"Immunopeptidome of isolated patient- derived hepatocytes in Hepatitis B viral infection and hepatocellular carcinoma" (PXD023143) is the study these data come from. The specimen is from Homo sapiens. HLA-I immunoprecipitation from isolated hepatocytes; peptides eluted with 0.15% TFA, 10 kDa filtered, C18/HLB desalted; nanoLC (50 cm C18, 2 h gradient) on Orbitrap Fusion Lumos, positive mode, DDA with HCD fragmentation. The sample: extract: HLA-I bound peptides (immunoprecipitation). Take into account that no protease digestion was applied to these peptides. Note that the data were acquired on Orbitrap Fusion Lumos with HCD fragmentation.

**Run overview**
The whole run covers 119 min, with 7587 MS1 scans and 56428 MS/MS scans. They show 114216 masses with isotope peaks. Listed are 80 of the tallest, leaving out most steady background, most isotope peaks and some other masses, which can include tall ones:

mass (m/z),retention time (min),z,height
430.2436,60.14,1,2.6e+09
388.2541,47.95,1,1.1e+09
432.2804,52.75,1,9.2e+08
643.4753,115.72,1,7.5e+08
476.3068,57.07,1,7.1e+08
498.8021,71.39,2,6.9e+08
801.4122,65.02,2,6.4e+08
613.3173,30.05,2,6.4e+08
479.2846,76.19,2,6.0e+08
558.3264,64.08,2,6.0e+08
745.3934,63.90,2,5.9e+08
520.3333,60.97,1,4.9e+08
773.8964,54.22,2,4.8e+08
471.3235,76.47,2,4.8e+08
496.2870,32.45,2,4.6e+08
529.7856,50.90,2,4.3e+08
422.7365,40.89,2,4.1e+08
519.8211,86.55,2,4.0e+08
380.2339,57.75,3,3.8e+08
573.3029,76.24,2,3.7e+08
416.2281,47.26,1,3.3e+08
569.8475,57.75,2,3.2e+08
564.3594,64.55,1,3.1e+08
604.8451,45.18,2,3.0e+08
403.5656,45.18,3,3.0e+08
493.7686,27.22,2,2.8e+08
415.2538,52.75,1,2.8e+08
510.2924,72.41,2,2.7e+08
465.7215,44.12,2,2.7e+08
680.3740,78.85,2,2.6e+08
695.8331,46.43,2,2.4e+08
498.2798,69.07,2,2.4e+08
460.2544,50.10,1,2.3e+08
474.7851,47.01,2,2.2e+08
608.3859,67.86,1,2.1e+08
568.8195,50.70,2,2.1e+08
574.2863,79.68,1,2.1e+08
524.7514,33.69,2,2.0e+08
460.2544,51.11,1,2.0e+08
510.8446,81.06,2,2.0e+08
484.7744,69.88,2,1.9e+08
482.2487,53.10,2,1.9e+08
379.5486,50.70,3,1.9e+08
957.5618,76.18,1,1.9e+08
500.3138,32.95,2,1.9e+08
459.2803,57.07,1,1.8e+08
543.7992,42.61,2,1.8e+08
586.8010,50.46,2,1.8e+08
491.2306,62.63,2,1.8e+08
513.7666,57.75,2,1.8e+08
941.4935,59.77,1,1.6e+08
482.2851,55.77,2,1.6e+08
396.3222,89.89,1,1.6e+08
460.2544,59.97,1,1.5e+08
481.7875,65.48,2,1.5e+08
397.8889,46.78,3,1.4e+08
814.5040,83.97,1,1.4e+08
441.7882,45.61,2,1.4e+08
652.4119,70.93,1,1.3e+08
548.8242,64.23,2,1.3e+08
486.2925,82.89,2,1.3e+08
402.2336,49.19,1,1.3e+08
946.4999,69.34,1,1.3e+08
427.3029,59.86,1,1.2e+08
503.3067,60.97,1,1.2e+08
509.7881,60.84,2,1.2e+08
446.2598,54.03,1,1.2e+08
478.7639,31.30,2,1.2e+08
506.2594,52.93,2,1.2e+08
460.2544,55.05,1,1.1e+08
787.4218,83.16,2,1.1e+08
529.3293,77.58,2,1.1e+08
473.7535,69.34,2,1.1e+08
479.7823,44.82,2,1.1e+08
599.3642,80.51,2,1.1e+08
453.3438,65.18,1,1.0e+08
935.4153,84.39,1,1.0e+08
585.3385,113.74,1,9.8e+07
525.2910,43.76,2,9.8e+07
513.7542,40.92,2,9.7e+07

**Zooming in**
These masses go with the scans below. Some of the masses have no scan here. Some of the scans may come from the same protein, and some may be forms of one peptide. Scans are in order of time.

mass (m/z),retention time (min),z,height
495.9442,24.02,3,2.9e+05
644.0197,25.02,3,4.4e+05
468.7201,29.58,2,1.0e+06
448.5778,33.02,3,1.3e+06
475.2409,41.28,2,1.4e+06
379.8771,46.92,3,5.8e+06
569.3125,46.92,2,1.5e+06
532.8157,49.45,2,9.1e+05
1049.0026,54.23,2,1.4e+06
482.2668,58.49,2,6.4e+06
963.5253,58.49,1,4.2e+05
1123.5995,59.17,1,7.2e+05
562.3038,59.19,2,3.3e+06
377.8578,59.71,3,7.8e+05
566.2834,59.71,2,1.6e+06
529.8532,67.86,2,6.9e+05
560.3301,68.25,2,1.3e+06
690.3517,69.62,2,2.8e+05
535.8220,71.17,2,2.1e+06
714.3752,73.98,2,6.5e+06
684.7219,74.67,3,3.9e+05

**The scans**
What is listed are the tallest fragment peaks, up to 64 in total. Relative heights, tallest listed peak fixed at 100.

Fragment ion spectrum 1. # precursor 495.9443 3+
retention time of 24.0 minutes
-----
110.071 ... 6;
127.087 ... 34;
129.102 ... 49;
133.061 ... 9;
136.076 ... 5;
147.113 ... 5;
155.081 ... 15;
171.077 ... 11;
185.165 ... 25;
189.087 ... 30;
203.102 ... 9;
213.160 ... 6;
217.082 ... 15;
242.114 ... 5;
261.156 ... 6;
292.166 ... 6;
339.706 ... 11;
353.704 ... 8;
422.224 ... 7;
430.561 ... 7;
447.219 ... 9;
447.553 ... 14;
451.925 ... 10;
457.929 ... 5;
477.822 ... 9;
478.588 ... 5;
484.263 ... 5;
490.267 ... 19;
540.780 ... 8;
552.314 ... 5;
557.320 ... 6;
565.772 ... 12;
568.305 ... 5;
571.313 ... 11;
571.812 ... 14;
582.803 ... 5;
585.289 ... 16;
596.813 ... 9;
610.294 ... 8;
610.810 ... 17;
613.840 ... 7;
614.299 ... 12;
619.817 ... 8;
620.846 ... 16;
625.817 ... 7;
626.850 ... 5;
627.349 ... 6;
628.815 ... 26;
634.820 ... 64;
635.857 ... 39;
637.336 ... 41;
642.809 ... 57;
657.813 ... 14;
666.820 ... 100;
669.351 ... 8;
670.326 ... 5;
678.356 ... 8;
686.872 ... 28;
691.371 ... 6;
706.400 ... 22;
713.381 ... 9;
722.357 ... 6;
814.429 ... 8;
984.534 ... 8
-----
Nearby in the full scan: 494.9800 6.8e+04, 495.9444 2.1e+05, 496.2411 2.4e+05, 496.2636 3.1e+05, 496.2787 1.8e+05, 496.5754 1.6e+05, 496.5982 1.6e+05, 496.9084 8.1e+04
Putative peptide: IVAREHIDKYKN - firm
Peak assignments: 133.061: y1 | 261.156: y2 | 552.314: y4 | 637.336: y10++ | 686.872: y11++ | 213.160: b2 | 706.400: b6 | 353.704: b6++ | 678.356: y11-NH3++ | 185.165: a2 | 490.267: parent-NH3+++ | 110.071: imm. H | 136.076: imm. Y

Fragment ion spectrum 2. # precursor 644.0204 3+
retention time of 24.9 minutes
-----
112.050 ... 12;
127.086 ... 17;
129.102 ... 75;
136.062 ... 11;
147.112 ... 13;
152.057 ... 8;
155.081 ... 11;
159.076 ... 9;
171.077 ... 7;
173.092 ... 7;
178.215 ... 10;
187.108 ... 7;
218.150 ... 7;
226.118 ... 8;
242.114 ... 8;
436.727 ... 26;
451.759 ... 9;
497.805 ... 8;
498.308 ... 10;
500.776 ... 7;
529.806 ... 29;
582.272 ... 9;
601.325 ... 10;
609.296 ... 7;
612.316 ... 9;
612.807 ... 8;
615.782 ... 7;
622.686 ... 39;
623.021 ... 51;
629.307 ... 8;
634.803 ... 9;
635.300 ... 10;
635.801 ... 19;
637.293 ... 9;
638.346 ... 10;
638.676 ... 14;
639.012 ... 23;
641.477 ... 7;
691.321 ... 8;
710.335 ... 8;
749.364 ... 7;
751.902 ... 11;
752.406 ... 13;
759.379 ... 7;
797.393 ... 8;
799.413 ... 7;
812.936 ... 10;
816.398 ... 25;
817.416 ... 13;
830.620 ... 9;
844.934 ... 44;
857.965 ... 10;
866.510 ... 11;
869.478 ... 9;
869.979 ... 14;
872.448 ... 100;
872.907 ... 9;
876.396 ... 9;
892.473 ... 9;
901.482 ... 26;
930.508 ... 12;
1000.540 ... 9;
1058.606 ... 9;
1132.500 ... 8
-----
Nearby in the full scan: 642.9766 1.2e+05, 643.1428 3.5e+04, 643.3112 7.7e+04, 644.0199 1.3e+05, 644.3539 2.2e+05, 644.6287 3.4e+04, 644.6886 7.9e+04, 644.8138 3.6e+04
Putative peptide: KLTVDEWKQHIYKEI - fair
Peak assignments: 930.508: y7 | 1058.606: y8 | 529.806: y8++ | 844.934: y13++ | 901.482: y14++ | 872.448: b7 | 436.727: b7++ | 1000.540: b8 | 500.776: b8++ | 892.473: y14-H2O++ | 638.346: parent-NH3+++ | 638.676: parent-NH3+++ isotope | 639.012: parent-NH3+++ 2nd isotope

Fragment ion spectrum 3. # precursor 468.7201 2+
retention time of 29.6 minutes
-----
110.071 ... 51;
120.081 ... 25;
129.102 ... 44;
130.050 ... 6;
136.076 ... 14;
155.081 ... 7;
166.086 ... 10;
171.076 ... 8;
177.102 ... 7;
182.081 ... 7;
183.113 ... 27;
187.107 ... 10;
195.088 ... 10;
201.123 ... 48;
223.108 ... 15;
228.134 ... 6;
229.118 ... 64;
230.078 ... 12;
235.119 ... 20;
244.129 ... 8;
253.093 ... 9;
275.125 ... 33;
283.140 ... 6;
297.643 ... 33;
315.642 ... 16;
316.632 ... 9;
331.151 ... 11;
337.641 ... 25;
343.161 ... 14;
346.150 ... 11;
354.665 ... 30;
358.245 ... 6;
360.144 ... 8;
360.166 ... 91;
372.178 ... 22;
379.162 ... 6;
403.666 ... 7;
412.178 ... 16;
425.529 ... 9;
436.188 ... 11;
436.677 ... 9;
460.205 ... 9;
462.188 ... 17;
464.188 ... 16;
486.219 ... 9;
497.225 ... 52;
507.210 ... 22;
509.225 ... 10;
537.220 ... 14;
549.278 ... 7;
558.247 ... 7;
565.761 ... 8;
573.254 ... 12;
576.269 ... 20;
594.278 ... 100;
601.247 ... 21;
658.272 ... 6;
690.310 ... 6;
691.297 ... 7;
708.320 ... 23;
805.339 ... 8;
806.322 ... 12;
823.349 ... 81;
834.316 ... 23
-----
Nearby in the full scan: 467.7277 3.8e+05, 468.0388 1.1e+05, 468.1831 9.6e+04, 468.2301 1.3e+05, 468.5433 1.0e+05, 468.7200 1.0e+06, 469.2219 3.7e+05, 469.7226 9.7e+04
Putative peptide: LDNPHHGF - firm
Peak assignments: 166.086: y1 | 223.108: y2 | 360.166: y3 | 497.225: y4 | 594.278: y5 | 297.643: y5++ | 708.320: y6 | 354.665: y6++ | 823.349: y7 | 412.178: y7++ | 229.118: b2 | 343.161: b3 | 691.297: y6-NH3 | 346.150: y6-NH3++ | 805.339: y7-H2O | 806.322: y7-NH3 | 403.666: y7-NH3++ | 201.123: a2 | 460.205: parent-NH3++ | 195.088: HG internal | 230.078: DN internal | 235.119: PH internal | 275.125: HH internal | 372.178: PHH internal | 464.188: DNPH internal | 486.219: NPHH internal | 110.071: imm. H | 120.081: imm. F

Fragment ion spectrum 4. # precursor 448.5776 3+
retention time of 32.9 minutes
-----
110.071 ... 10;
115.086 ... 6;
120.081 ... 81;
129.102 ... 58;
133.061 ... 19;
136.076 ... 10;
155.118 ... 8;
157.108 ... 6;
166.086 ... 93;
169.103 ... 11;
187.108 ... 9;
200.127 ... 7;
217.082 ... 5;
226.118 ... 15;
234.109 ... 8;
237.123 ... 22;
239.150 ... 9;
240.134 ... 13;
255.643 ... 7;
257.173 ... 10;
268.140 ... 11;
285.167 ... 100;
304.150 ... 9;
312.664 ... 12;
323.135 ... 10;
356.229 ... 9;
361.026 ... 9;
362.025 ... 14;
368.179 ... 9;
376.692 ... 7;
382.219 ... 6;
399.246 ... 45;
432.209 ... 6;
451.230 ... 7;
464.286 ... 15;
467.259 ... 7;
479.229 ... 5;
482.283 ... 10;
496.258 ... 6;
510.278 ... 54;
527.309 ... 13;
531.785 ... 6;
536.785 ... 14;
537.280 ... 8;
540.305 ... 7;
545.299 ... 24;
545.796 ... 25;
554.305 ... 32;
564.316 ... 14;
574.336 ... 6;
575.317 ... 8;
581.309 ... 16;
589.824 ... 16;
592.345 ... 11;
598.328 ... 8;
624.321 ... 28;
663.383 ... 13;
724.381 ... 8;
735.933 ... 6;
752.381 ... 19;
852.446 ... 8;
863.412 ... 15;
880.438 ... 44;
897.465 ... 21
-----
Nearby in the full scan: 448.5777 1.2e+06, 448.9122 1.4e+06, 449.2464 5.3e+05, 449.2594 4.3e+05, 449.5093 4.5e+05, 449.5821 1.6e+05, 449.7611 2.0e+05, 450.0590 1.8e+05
Putative peptide: RQPQNQQKVAF - firm
Peak assignments: 166.086: y1 | 237.123: y2 | 464.286: y4 | 592.345: y5 | 285.167: b2 | 382.219: b3 | 510.278: b4 | 255.643: b4++ | 624.321: b5 | 312.664: b5++ | 752.381: b6 | 376.692: b6++ | 880.438: b7 | 554.305: b9++ | 589.824: b10++ | 575.317: y5-NH3 | 268.140: b2-NH3 | 304.150: b5-NH3++ | 368.179: b6-NH3++ | 863.412: b7-NH3 | 432.209: b7-NH3++ | 496.258: b8-NH3++ | 545.299: b9-H2O++ | 545.796: b9-NH3++ | 581.309: b10-NH3++ | 257.173: a2 | 482.283: a4 | 724.381: a6 | 852.446: a7 | 226.118: QP internal | 356.229: QKV internal | 120.081: imm. F

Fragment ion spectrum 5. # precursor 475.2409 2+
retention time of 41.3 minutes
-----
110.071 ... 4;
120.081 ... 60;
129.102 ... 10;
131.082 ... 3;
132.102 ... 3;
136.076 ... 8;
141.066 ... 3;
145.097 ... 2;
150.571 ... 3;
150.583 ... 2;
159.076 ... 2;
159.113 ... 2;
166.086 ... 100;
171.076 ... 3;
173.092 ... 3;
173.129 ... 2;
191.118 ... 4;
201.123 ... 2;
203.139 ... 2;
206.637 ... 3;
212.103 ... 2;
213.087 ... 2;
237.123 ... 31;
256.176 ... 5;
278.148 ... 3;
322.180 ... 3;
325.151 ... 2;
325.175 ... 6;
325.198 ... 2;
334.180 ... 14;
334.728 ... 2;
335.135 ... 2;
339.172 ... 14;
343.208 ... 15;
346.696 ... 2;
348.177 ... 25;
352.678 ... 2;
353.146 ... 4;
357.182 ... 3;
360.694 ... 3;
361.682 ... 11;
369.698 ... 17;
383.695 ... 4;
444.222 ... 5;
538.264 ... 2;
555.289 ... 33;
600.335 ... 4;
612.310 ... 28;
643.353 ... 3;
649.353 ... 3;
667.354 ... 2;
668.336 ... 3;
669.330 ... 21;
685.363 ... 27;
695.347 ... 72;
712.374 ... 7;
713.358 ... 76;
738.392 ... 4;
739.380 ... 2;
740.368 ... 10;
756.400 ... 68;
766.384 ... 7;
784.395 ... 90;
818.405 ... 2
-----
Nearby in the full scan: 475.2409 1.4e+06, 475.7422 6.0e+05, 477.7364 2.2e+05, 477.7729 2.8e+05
Putative peptide: RVSPDGTAF - firm
Peak assignments: 166.086: y1 | 237.123: y2 | 256.176: b2 | 343.208: b3 | 555.289: b5 | 278.148: b5++ | 612.310: b6 | 713.358: b7 | 357.182: b7++ | 784.395: b8 | 325.198: b3-H2O | 538.264: b5-NH3 | 695.347: b7-H2O | 348.177: b7-H2O++ | 766.384: b8-H2O | 383.695: b8-H2O++ | 685.363: a7 | 756.400: a8 | 131.082: GT-CO internal | 141.066: GT-H2O internal | 145.097: TA-CO internal | 159.076: GT internal | 173.092: TA internal | 213.087: PD internal | 120.081: imm. F

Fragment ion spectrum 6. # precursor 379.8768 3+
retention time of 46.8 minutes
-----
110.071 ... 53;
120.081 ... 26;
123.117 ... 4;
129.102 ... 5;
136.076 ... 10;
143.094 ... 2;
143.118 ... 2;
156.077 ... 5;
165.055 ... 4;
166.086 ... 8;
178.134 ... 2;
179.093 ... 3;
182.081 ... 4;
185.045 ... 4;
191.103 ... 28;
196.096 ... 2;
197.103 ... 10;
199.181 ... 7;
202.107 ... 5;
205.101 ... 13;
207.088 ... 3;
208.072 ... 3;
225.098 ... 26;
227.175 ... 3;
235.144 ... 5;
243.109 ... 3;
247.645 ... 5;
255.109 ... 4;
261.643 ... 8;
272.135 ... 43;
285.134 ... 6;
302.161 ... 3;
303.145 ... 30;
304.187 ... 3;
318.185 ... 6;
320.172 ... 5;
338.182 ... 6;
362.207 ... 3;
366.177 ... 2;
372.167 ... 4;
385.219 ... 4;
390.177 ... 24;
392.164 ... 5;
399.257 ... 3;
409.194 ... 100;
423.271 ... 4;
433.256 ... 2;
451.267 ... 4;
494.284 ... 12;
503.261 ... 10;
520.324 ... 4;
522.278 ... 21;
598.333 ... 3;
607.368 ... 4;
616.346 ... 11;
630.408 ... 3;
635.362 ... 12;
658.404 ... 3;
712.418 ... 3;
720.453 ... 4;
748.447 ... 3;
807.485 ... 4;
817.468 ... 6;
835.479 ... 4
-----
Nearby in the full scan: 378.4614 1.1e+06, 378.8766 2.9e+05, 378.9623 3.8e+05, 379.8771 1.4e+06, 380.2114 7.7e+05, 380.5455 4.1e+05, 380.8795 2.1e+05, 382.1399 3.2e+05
Putative peptide: RDHILISHF - firm
Peak assignments: 166.086: y1 | 303.145: y2 | 390.177: y3 | 503.261: y4 | 616.346: y5 | 272.135: b2 | 409.194: b3 | 205.101: b3++ | 522.278: b4 | 261.643: b4++ | 635.362: b5 | 318.185: b5++ | 748.447: b6 | 835.479: b7 | 285.134: y2-H2O | 372.167: y3-H2O | 598.333: y5-H2O | 255.109: b2-NH3 | 392.164: b3-NH3 | 196.096: b3-H2O++ | 817.468: b7-H2O | 494.284: a4 | 607.368: a5 | 720.453: a6 | 807.485: a7 | 197.103: SH-CO internal | 199.181: IL-CO internal | 207.088: SH-H2O internal | 225.098: SH internal | 227.175: IL internal | 320.172: ISH-H2O internal | 338.182: ISH internal | 366.177: DHI internal | 451.267: LISH internal | 110.071: imm. H | 120.081: imm. F

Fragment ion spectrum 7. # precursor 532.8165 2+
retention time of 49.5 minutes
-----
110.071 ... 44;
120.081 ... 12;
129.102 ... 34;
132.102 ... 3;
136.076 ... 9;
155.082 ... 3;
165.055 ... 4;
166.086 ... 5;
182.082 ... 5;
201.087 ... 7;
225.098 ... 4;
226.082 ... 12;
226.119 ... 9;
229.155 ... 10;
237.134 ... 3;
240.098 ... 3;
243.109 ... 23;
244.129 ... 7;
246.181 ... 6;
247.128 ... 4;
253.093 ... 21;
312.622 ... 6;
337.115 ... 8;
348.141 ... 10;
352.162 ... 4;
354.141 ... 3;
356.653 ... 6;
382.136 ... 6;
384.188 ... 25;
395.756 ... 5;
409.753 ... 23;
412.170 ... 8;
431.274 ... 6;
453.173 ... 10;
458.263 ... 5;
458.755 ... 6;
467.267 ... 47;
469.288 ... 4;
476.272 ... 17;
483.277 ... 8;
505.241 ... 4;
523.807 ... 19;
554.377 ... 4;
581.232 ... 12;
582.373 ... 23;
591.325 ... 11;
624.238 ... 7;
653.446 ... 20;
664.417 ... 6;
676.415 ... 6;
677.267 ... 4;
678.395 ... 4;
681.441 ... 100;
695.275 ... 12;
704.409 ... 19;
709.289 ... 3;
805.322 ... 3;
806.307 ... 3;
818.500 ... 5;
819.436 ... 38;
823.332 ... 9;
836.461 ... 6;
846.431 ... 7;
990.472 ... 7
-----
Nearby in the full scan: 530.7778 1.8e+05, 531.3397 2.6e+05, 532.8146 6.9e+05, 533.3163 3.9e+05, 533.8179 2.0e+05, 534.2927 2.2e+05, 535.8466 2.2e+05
Putative peptide: QRALLVHDL - good
Peak assignments: 132.102: y1 | 247.128: y2 | 384.188: y3 | 469.288: b4 | 582.373: b5 | 681.441: b6 | 818.500: b7 | 409.753: b7++ | 467.267: b8++ | 664.417: b6-NH3 | 458.263: b8-H2O++ | 458.755: b8-NH3++ | 554.377: a5 | 653.446: a6 | 523.807: parent-H2O++ | 225.098: HD-CO internal | 237.134: VH internal | 253.093: HD internal | 352.162: VHD internal | 110.071: imm. H

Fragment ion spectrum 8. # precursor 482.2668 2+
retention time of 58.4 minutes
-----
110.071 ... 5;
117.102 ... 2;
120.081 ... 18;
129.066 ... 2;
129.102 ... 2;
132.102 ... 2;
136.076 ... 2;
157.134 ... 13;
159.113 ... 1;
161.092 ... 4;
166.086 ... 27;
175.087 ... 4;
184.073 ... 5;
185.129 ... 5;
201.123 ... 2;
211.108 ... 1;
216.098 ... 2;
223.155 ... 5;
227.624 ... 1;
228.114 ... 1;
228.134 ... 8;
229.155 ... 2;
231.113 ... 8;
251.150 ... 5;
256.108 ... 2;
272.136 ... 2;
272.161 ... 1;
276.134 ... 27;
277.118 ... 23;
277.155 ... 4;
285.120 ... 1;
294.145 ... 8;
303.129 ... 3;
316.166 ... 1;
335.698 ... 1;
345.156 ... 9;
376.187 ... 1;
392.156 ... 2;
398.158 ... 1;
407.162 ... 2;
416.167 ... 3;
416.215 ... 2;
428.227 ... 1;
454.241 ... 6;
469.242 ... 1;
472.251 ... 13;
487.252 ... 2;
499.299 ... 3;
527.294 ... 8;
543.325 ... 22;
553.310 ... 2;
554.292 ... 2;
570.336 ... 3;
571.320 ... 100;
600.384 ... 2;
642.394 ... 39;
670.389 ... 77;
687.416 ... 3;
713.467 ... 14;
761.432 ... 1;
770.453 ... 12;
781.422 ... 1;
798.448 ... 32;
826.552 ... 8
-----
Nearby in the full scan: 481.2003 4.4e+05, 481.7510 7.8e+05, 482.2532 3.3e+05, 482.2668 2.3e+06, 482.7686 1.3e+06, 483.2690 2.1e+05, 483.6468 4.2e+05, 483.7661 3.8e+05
Putative peptide: RDVTVVQF - firm
Peak assignments: 166.086: y1 | 294.145: y2 | 272.136: b2 | 472.251: b4 | 571.320: b5 | 670.389: b6 | 335.698: b6++ | 798.448: b7 | 276.134: y2-H2O | 277.118: y2-NH3 | 376.187: y3-NH3 | 454.241: b4-H2O | 227.624: b4-H2O++ | 228.114: b4-NH3++ | 553.310: b5-H2O | 554.292: b5-NH3 | 277.155: b5-H2O++ | 781.422: b7-NH3 | 543.325: a5 | 642.394: a6 | 770.453: a7 | 201.123: VT internal | 228.134: VQ internal | 120.081: imm. F

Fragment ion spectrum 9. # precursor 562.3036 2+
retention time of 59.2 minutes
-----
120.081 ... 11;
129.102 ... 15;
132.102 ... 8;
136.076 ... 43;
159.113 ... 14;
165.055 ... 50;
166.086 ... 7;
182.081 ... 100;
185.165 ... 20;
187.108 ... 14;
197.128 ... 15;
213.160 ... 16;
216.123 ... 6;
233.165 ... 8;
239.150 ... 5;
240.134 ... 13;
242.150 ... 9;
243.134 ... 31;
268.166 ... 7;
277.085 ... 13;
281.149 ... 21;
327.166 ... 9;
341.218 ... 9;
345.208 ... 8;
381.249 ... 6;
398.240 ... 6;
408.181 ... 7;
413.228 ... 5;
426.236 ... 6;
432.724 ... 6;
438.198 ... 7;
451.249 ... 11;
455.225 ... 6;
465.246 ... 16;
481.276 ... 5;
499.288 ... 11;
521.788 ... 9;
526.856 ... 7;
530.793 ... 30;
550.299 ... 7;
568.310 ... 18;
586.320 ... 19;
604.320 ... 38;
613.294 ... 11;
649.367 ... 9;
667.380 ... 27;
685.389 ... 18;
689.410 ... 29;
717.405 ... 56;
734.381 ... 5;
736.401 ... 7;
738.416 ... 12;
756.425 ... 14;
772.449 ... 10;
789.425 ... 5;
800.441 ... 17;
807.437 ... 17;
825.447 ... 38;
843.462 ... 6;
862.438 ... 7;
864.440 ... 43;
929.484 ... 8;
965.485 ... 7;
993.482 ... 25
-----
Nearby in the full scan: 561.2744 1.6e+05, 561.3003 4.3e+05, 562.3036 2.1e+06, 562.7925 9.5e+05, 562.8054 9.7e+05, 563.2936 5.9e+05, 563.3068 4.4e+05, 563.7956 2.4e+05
Putative peptide: VLQGTSVASVY - firm
Peak assignments: 182.081: y1 | 281.149: y2 | 213.160: b2 | 341.218: b3 | 398.240: b4 | 499.288: b5 | 586.320: b6 | 685.389: b7 | 756.425: b8 | 843.462: b9 | 481.276: b5-H2O | 568.310: b6-H2O | 667.380: b7-H2O | 738.416: b8-H2O | 825.447: b9-H2O | 185.165: a2 | 136.076: imm. Y

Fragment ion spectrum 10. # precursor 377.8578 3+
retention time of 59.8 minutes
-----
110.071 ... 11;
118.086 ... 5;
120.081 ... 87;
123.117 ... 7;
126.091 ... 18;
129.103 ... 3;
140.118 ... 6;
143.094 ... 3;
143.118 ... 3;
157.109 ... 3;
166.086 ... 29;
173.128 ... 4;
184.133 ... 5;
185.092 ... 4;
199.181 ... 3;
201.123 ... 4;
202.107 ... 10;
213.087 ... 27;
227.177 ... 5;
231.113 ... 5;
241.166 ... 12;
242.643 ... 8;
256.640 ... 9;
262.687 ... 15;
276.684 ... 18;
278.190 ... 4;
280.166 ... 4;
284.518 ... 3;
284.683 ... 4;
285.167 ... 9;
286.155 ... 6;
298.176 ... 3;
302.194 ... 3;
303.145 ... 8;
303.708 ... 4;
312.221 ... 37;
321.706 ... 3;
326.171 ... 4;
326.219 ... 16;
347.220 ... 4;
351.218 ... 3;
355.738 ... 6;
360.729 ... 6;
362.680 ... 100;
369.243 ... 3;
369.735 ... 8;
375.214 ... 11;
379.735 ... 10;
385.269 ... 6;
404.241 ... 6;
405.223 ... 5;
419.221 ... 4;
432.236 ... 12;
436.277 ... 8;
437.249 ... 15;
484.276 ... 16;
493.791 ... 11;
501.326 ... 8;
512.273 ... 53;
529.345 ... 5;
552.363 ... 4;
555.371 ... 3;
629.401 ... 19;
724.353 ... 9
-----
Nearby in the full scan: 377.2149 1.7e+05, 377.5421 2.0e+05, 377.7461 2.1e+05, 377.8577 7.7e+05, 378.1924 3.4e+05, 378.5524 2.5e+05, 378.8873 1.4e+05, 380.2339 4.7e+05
Putative peptide: RAFHPDLEF - firm
Peak assignments: 166.086: y1 | 375.214: b3 | 512.273: b4 | 256.640: b4++ | 724.353: b6 | 362.680: b6++ | 419.221: b7++ | 347.220: a3 | 484.276: a4 | 185.092: PD-CO internal | 213.087: PD internal | 326.171: PDL internal | 110.071: imm. H | 120.081: imm. F

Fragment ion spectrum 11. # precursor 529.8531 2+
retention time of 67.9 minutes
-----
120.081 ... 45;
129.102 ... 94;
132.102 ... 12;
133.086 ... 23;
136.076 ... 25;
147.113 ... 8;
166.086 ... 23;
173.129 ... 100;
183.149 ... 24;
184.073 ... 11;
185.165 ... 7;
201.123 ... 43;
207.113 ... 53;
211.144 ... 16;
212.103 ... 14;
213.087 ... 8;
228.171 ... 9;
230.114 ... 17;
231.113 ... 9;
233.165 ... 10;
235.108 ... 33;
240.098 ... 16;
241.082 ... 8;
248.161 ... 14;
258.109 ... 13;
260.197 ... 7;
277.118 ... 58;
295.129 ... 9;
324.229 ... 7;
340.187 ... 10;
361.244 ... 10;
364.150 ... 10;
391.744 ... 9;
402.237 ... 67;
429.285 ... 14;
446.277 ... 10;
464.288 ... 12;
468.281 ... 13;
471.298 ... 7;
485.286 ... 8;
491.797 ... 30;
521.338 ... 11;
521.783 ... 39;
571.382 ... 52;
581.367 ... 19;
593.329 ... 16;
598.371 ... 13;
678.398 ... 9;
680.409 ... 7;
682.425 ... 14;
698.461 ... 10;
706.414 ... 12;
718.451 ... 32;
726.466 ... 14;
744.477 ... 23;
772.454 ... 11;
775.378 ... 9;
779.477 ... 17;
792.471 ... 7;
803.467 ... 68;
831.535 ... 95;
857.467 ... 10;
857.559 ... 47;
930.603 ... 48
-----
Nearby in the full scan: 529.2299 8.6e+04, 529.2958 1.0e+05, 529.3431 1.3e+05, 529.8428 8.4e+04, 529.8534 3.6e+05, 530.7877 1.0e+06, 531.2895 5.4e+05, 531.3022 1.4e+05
Putative peptide: KVLFPLLTK - firm
Peak assignments: 147.113: y1 | 248.161: y2 | 361.244: y3 | 571.382: y5 | 718.451: y6 | 831.535: y7 | 930.603: y8 | 228.171: b2 | 698.461: b6 | 129.102: y1-H2O | 211.144: b2-NH3 | 324.229: b3-NH3 | 471.298: b4-NH3 | 521.338: parent-NH3++ | 120.081: imm. F
Likely co-fragmented peptide: QEPLEKLGF, charge 2, m/z 530.79; its peaks: 166.086: y1 | 258.109: b2 | 464.288: y4 | 593.329: y5 | 706.414: y6 | 803.467: y7

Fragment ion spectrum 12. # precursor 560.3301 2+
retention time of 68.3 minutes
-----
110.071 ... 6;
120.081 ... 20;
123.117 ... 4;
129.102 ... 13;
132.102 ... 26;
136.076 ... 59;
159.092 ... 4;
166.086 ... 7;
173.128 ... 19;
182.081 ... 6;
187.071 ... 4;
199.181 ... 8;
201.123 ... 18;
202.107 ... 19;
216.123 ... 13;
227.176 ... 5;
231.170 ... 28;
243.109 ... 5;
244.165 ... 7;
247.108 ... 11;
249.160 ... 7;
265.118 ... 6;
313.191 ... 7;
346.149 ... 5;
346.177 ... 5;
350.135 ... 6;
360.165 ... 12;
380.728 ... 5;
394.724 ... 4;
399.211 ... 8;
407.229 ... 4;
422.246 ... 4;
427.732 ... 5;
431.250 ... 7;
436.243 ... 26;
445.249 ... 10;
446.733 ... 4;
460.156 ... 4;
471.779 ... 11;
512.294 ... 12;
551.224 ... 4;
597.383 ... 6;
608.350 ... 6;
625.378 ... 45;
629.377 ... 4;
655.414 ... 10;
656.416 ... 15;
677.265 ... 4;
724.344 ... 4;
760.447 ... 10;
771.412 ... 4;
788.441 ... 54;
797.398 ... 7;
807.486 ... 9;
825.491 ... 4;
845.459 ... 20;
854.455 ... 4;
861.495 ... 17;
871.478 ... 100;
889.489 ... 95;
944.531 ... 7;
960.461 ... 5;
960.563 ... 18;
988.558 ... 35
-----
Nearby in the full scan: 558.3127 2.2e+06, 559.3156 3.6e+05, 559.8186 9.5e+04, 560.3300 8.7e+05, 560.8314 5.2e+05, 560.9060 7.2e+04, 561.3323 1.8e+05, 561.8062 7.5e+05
Putative peptide: NQRILYTVL - firm
Peak assignments: 132.102: y1 | 231.170: y2 | 243.109: b2 | 399.211: b3 | 512.294: b4 | 625.378: b5 | 313.191: b5++ | 788.441: b6 | 394.724: b6++ | 889.489: b7 | 445.249: b7++ | 988.558: b8 | 608.350: b5-NH3 | 771.412: b6-NH3 | 871.478: b7-H2O | 436.243: b7-H2O++ | 597.383: a5 | 760.447: a6 | 861.495: a7 | 960.563: a8 | 173.128: TV-CO internal | 199.181: IL-CO internal | 201.123: TV internal | 227.176: IL internal | 247.108: YT-H2O internal | 265.118: YT internal | 136.076: imm. Y

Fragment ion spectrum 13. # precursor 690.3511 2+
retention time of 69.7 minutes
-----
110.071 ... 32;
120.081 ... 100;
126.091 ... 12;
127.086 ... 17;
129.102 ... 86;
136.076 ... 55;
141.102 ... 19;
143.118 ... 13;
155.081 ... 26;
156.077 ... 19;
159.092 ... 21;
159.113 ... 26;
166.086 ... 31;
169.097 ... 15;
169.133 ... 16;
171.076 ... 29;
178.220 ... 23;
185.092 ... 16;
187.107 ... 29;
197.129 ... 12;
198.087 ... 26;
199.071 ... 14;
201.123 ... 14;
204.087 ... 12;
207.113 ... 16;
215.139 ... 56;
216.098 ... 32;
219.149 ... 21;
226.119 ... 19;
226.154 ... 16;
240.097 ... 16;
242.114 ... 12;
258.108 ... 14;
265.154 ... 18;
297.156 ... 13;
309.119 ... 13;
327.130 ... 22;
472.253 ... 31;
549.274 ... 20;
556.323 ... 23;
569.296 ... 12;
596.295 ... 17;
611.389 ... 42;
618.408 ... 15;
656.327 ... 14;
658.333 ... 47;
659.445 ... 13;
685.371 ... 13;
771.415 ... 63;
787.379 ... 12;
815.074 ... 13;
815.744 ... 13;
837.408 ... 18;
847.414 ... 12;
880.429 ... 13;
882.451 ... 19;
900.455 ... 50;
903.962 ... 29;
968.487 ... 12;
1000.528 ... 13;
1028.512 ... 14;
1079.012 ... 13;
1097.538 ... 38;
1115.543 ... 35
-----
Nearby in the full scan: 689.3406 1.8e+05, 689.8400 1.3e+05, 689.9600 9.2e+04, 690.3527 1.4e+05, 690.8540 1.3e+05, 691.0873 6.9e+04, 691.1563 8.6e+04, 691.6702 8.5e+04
Putative peptide: SQKGAWIEQSVF - firm
Peak assignments: 166.086: y1 | 265.154: y2 | 216.098: b2 | 472.253: b5 | 658.333: b6 | 771.415: b7 | 900.455: b8 | 1028.512: b9 | 1115.543: b10 | 198.087: b2-H2O | 199.071: b2-NH3 | 882.451: b8-H2O | 1097.538: b10-H2O | 549.274: b10-H2O++ | 120.081: imm. F | 159.092: imm. W

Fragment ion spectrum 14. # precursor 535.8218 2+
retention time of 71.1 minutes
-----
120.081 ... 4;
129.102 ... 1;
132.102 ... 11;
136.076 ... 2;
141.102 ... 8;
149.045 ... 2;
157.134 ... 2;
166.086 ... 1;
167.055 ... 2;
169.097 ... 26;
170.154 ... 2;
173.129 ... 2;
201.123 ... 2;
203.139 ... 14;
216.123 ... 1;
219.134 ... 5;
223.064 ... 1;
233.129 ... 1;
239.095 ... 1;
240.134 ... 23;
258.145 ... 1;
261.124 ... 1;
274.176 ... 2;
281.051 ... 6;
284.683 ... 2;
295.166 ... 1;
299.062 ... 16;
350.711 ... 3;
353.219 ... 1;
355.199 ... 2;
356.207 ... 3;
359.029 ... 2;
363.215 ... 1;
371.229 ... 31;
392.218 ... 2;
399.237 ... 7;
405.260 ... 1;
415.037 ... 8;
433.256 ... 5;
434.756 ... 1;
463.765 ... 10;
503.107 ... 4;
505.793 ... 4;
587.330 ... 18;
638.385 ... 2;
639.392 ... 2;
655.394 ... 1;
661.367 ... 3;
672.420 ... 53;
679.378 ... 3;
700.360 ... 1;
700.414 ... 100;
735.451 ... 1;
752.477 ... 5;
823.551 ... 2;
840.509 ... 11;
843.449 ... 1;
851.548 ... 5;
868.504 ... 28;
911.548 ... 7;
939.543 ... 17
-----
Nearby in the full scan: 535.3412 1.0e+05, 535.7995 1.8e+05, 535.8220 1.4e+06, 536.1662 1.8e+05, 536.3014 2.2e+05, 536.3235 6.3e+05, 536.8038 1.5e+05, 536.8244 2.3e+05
Putative peptide: RLYPGIPAAL - firm
Peak assignments: 132.102: y1 | 203.139: y2 | 274.176: y3 | 371.229: y4 | 638.385: y7 | 433.256: b3 | 587.330: b5 | 700.414: b6 | 350.711: b6++ | 399.237: b7++ | 868.504: b8 | 434.756: b8++ | 939.543: b9 | 353.219: y4-H2O | 405.260: a3 | 672.420: a6 | 840.509: a8 | 911.548: a9 | 141.102: PA-CO internal | 169.097: PA internal | 233.129: YP-CO internal | 240.134: PAA internal | 261.124: YP internal | 136.076: imm. Y

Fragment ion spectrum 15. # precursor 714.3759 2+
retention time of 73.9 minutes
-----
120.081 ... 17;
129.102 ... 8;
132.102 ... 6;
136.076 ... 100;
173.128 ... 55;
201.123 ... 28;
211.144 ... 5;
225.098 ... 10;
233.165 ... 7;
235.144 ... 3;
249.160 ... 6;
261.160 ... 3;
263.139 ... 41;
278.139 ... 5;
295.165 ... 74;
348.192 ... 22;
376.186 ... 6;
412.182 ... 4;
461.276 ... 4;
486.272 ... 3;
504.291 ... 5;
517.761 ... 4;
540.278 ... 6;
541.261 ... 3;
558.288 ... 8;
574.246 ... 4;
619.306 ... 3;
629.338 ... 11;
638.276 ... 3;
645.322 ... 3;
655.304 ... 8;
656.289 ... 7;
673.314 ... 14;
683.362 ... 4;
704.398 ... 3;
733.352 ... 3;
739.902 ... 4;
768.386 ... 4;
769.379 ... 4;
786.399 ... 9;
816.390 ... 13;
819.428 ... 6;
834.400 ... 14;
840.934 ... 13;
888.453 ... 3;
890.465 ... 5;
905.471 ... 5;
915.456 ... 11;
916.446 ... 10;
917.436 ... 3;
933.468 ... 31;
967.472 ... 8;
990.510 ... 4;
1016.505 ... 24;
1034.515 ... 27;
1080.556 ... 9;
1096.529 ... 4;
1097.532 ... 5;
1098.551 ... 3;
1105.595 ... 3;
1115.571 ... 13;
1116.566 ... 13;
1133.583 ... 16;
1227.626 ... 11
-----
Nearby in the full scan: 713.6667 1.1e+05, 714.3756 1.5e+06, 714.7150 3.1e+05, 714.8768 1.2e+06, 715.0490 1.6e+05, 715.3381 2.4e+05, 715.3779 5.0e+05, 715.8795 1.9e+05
Putative peptide: SIFIDKDNTVYL - firm
Peak assignments: 132.102: y1 | 295.165: y2 | 967.472: y8 | 1080.556: y9 | 1227.626: y10 | 201.123: b2 | 348.192: b3 | 461.276: b4 | 704.398: b6 | 819.428: b7 | 933.468: b8 | 1034.515: b9 | 517.761: b9++ | 1133.583: b10 | 558.288: b5-H2O | 915.456: b8-H2O | 916.446: b8-NH3 | 1016.505: b9-H2O | 1115.571: b10-H2O | 1116.566: b10-NH3 | 173.128: a2 | 905.471: a8 | 1105.595: a10 | 233.165: IF-CO internal | 235.144: VY-CO internal | 261.160: IF internal | 263.139: VY internal | 376.186: FID internal | 120.081: imm. F | 136.076: imm. Y

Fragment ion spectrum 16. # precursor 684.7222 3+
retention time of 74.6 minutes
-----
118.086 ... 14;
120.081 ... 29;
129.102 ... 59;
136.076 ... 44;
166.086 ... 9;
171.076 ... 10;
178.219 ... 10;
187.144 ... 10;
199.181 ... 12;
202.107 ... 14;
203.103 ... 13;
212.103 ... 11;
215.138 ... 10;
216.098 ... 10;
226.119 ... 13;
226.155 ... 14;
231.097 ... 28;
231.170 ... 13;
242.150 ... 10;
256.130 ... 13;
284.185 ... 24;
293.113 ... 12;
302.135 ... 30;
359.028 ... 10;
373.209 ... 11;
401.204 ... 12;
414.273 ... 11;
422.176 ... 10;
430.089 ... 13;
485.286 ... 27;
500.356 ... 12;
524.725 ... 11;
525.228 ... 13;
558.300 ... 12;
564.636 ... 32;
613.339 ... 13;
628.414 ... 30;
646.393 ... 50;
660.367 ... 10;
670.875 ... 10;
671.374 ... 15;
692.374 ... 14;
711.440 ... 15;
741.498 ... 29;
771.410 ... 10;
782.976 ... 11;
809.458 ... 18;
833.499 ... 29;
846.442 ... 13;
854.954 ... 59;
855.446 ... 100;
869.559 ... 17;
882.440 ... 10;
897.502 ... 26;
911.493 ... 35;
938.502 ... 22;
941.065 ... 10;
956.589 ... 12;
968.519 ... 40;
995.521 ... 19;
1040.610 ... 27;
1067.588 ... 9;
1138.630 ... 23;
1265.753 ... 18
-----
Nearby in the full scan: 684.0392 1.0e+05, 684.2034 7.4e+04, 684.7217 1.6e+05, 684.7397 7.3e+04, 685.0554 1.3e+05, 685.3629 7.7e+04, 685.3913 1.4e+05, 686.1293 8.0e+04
Putative peptide: KIYQIYEGTSQIQRLIV - firm
Peak assignments: 118.086: y1 | 231.170: y2 | 500.356: y4 | 628.414: y5 | 741.498: y6 | 869.559: y7 | 956.589: y8 | 646.393: b5 | 809.458: b6 | 938.502: b7 | 995.521: b8 | 854.954: b14++ | 911.493: b15++ | 1040.610: y9-NH3 | 846.442: b14-NH3++ | 136.076: imm. Y

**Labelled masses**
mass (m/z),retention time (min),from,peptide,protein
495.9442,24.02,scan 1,IVAREHIDKYKN,ACADM
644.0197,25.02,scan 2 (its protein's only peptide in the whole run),KLTVDEWKQHIYKEI (uncertain),"MAPK13, if the peptide is right (rests on one peptide)"
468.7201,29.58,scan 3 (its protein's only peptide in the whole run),LDNPHHGF,TOR2A (rests on one peptide)
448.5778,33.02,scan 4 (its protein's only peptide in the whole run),RQPQNQQKVAF,SLC7A2 (rests on one peptide)
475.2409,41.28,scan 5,RVSPDGTAF,GNB5
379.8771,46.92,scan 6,RDHILISHF,DOCK2
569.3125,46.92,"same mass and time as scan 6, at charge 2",RDHILISHF,DOCK2
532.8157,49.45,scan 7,QRALLVHDL,GBF1
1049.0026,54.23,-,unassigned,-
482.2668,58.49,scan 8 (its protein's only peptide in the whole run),RDVTVVQF,RESF1 (rests on one peptide)
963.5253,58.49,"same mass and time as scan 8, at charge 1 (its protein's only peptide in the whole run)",RDVTVVQF,RESF1 (rests on one peptide)
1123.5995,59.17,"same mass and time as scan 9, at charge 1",VLQGTSVASVY,PON3
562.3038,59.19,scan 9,VLQGTSVASVY,PON3
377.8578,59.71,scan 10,RAFHPDLEF,FADS2
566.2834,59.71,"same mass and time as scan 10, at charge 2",RAFHPDLEF,FADS2
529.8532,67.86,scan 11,KVLFPLLTK,GBF1
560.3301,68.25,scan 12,NQRILYTVL,ASPG
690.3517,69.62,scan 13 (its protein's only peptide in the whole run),SQKGAWIEQSVF,TIGD2 (rests on one peptide)
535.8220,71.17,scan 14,RLYPGIPAAL,ASPG
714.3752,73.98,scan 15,SIFIDKDNTVYL,PON3
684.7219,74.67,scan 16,KIYQIYEGTSQIQRLIV,ACADM

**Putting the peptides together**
- Scans 1 and 16: 2 peptides of Medium-chain specific acyl-CoA dehydrogenase, mitochondrial (ACADM, P11310). These scans cover residues 395-421 of its 421 residues.
- Scans 7 and 11: 2 peptides of Golgi-specific brefeldin A-resistance guanine nucleotide exchange factor 1 (GBF1, Q92538). These scans cover residues 1570-1578 and 1592-1600 of its 1860 residues.
- Scans 9 and 15: 2 peptides of Serum paraoxonase/lactonase 3 (PON3, Q15166). These scans cover residues 117-128 and 326-336 of its 354 residues.
- Scans 12 and 14: 2 peptides of 60 kDa lysophospholipase (ASPG, Q86U10). These scans cover residues 69-77 and 242-251 of its 573 residues.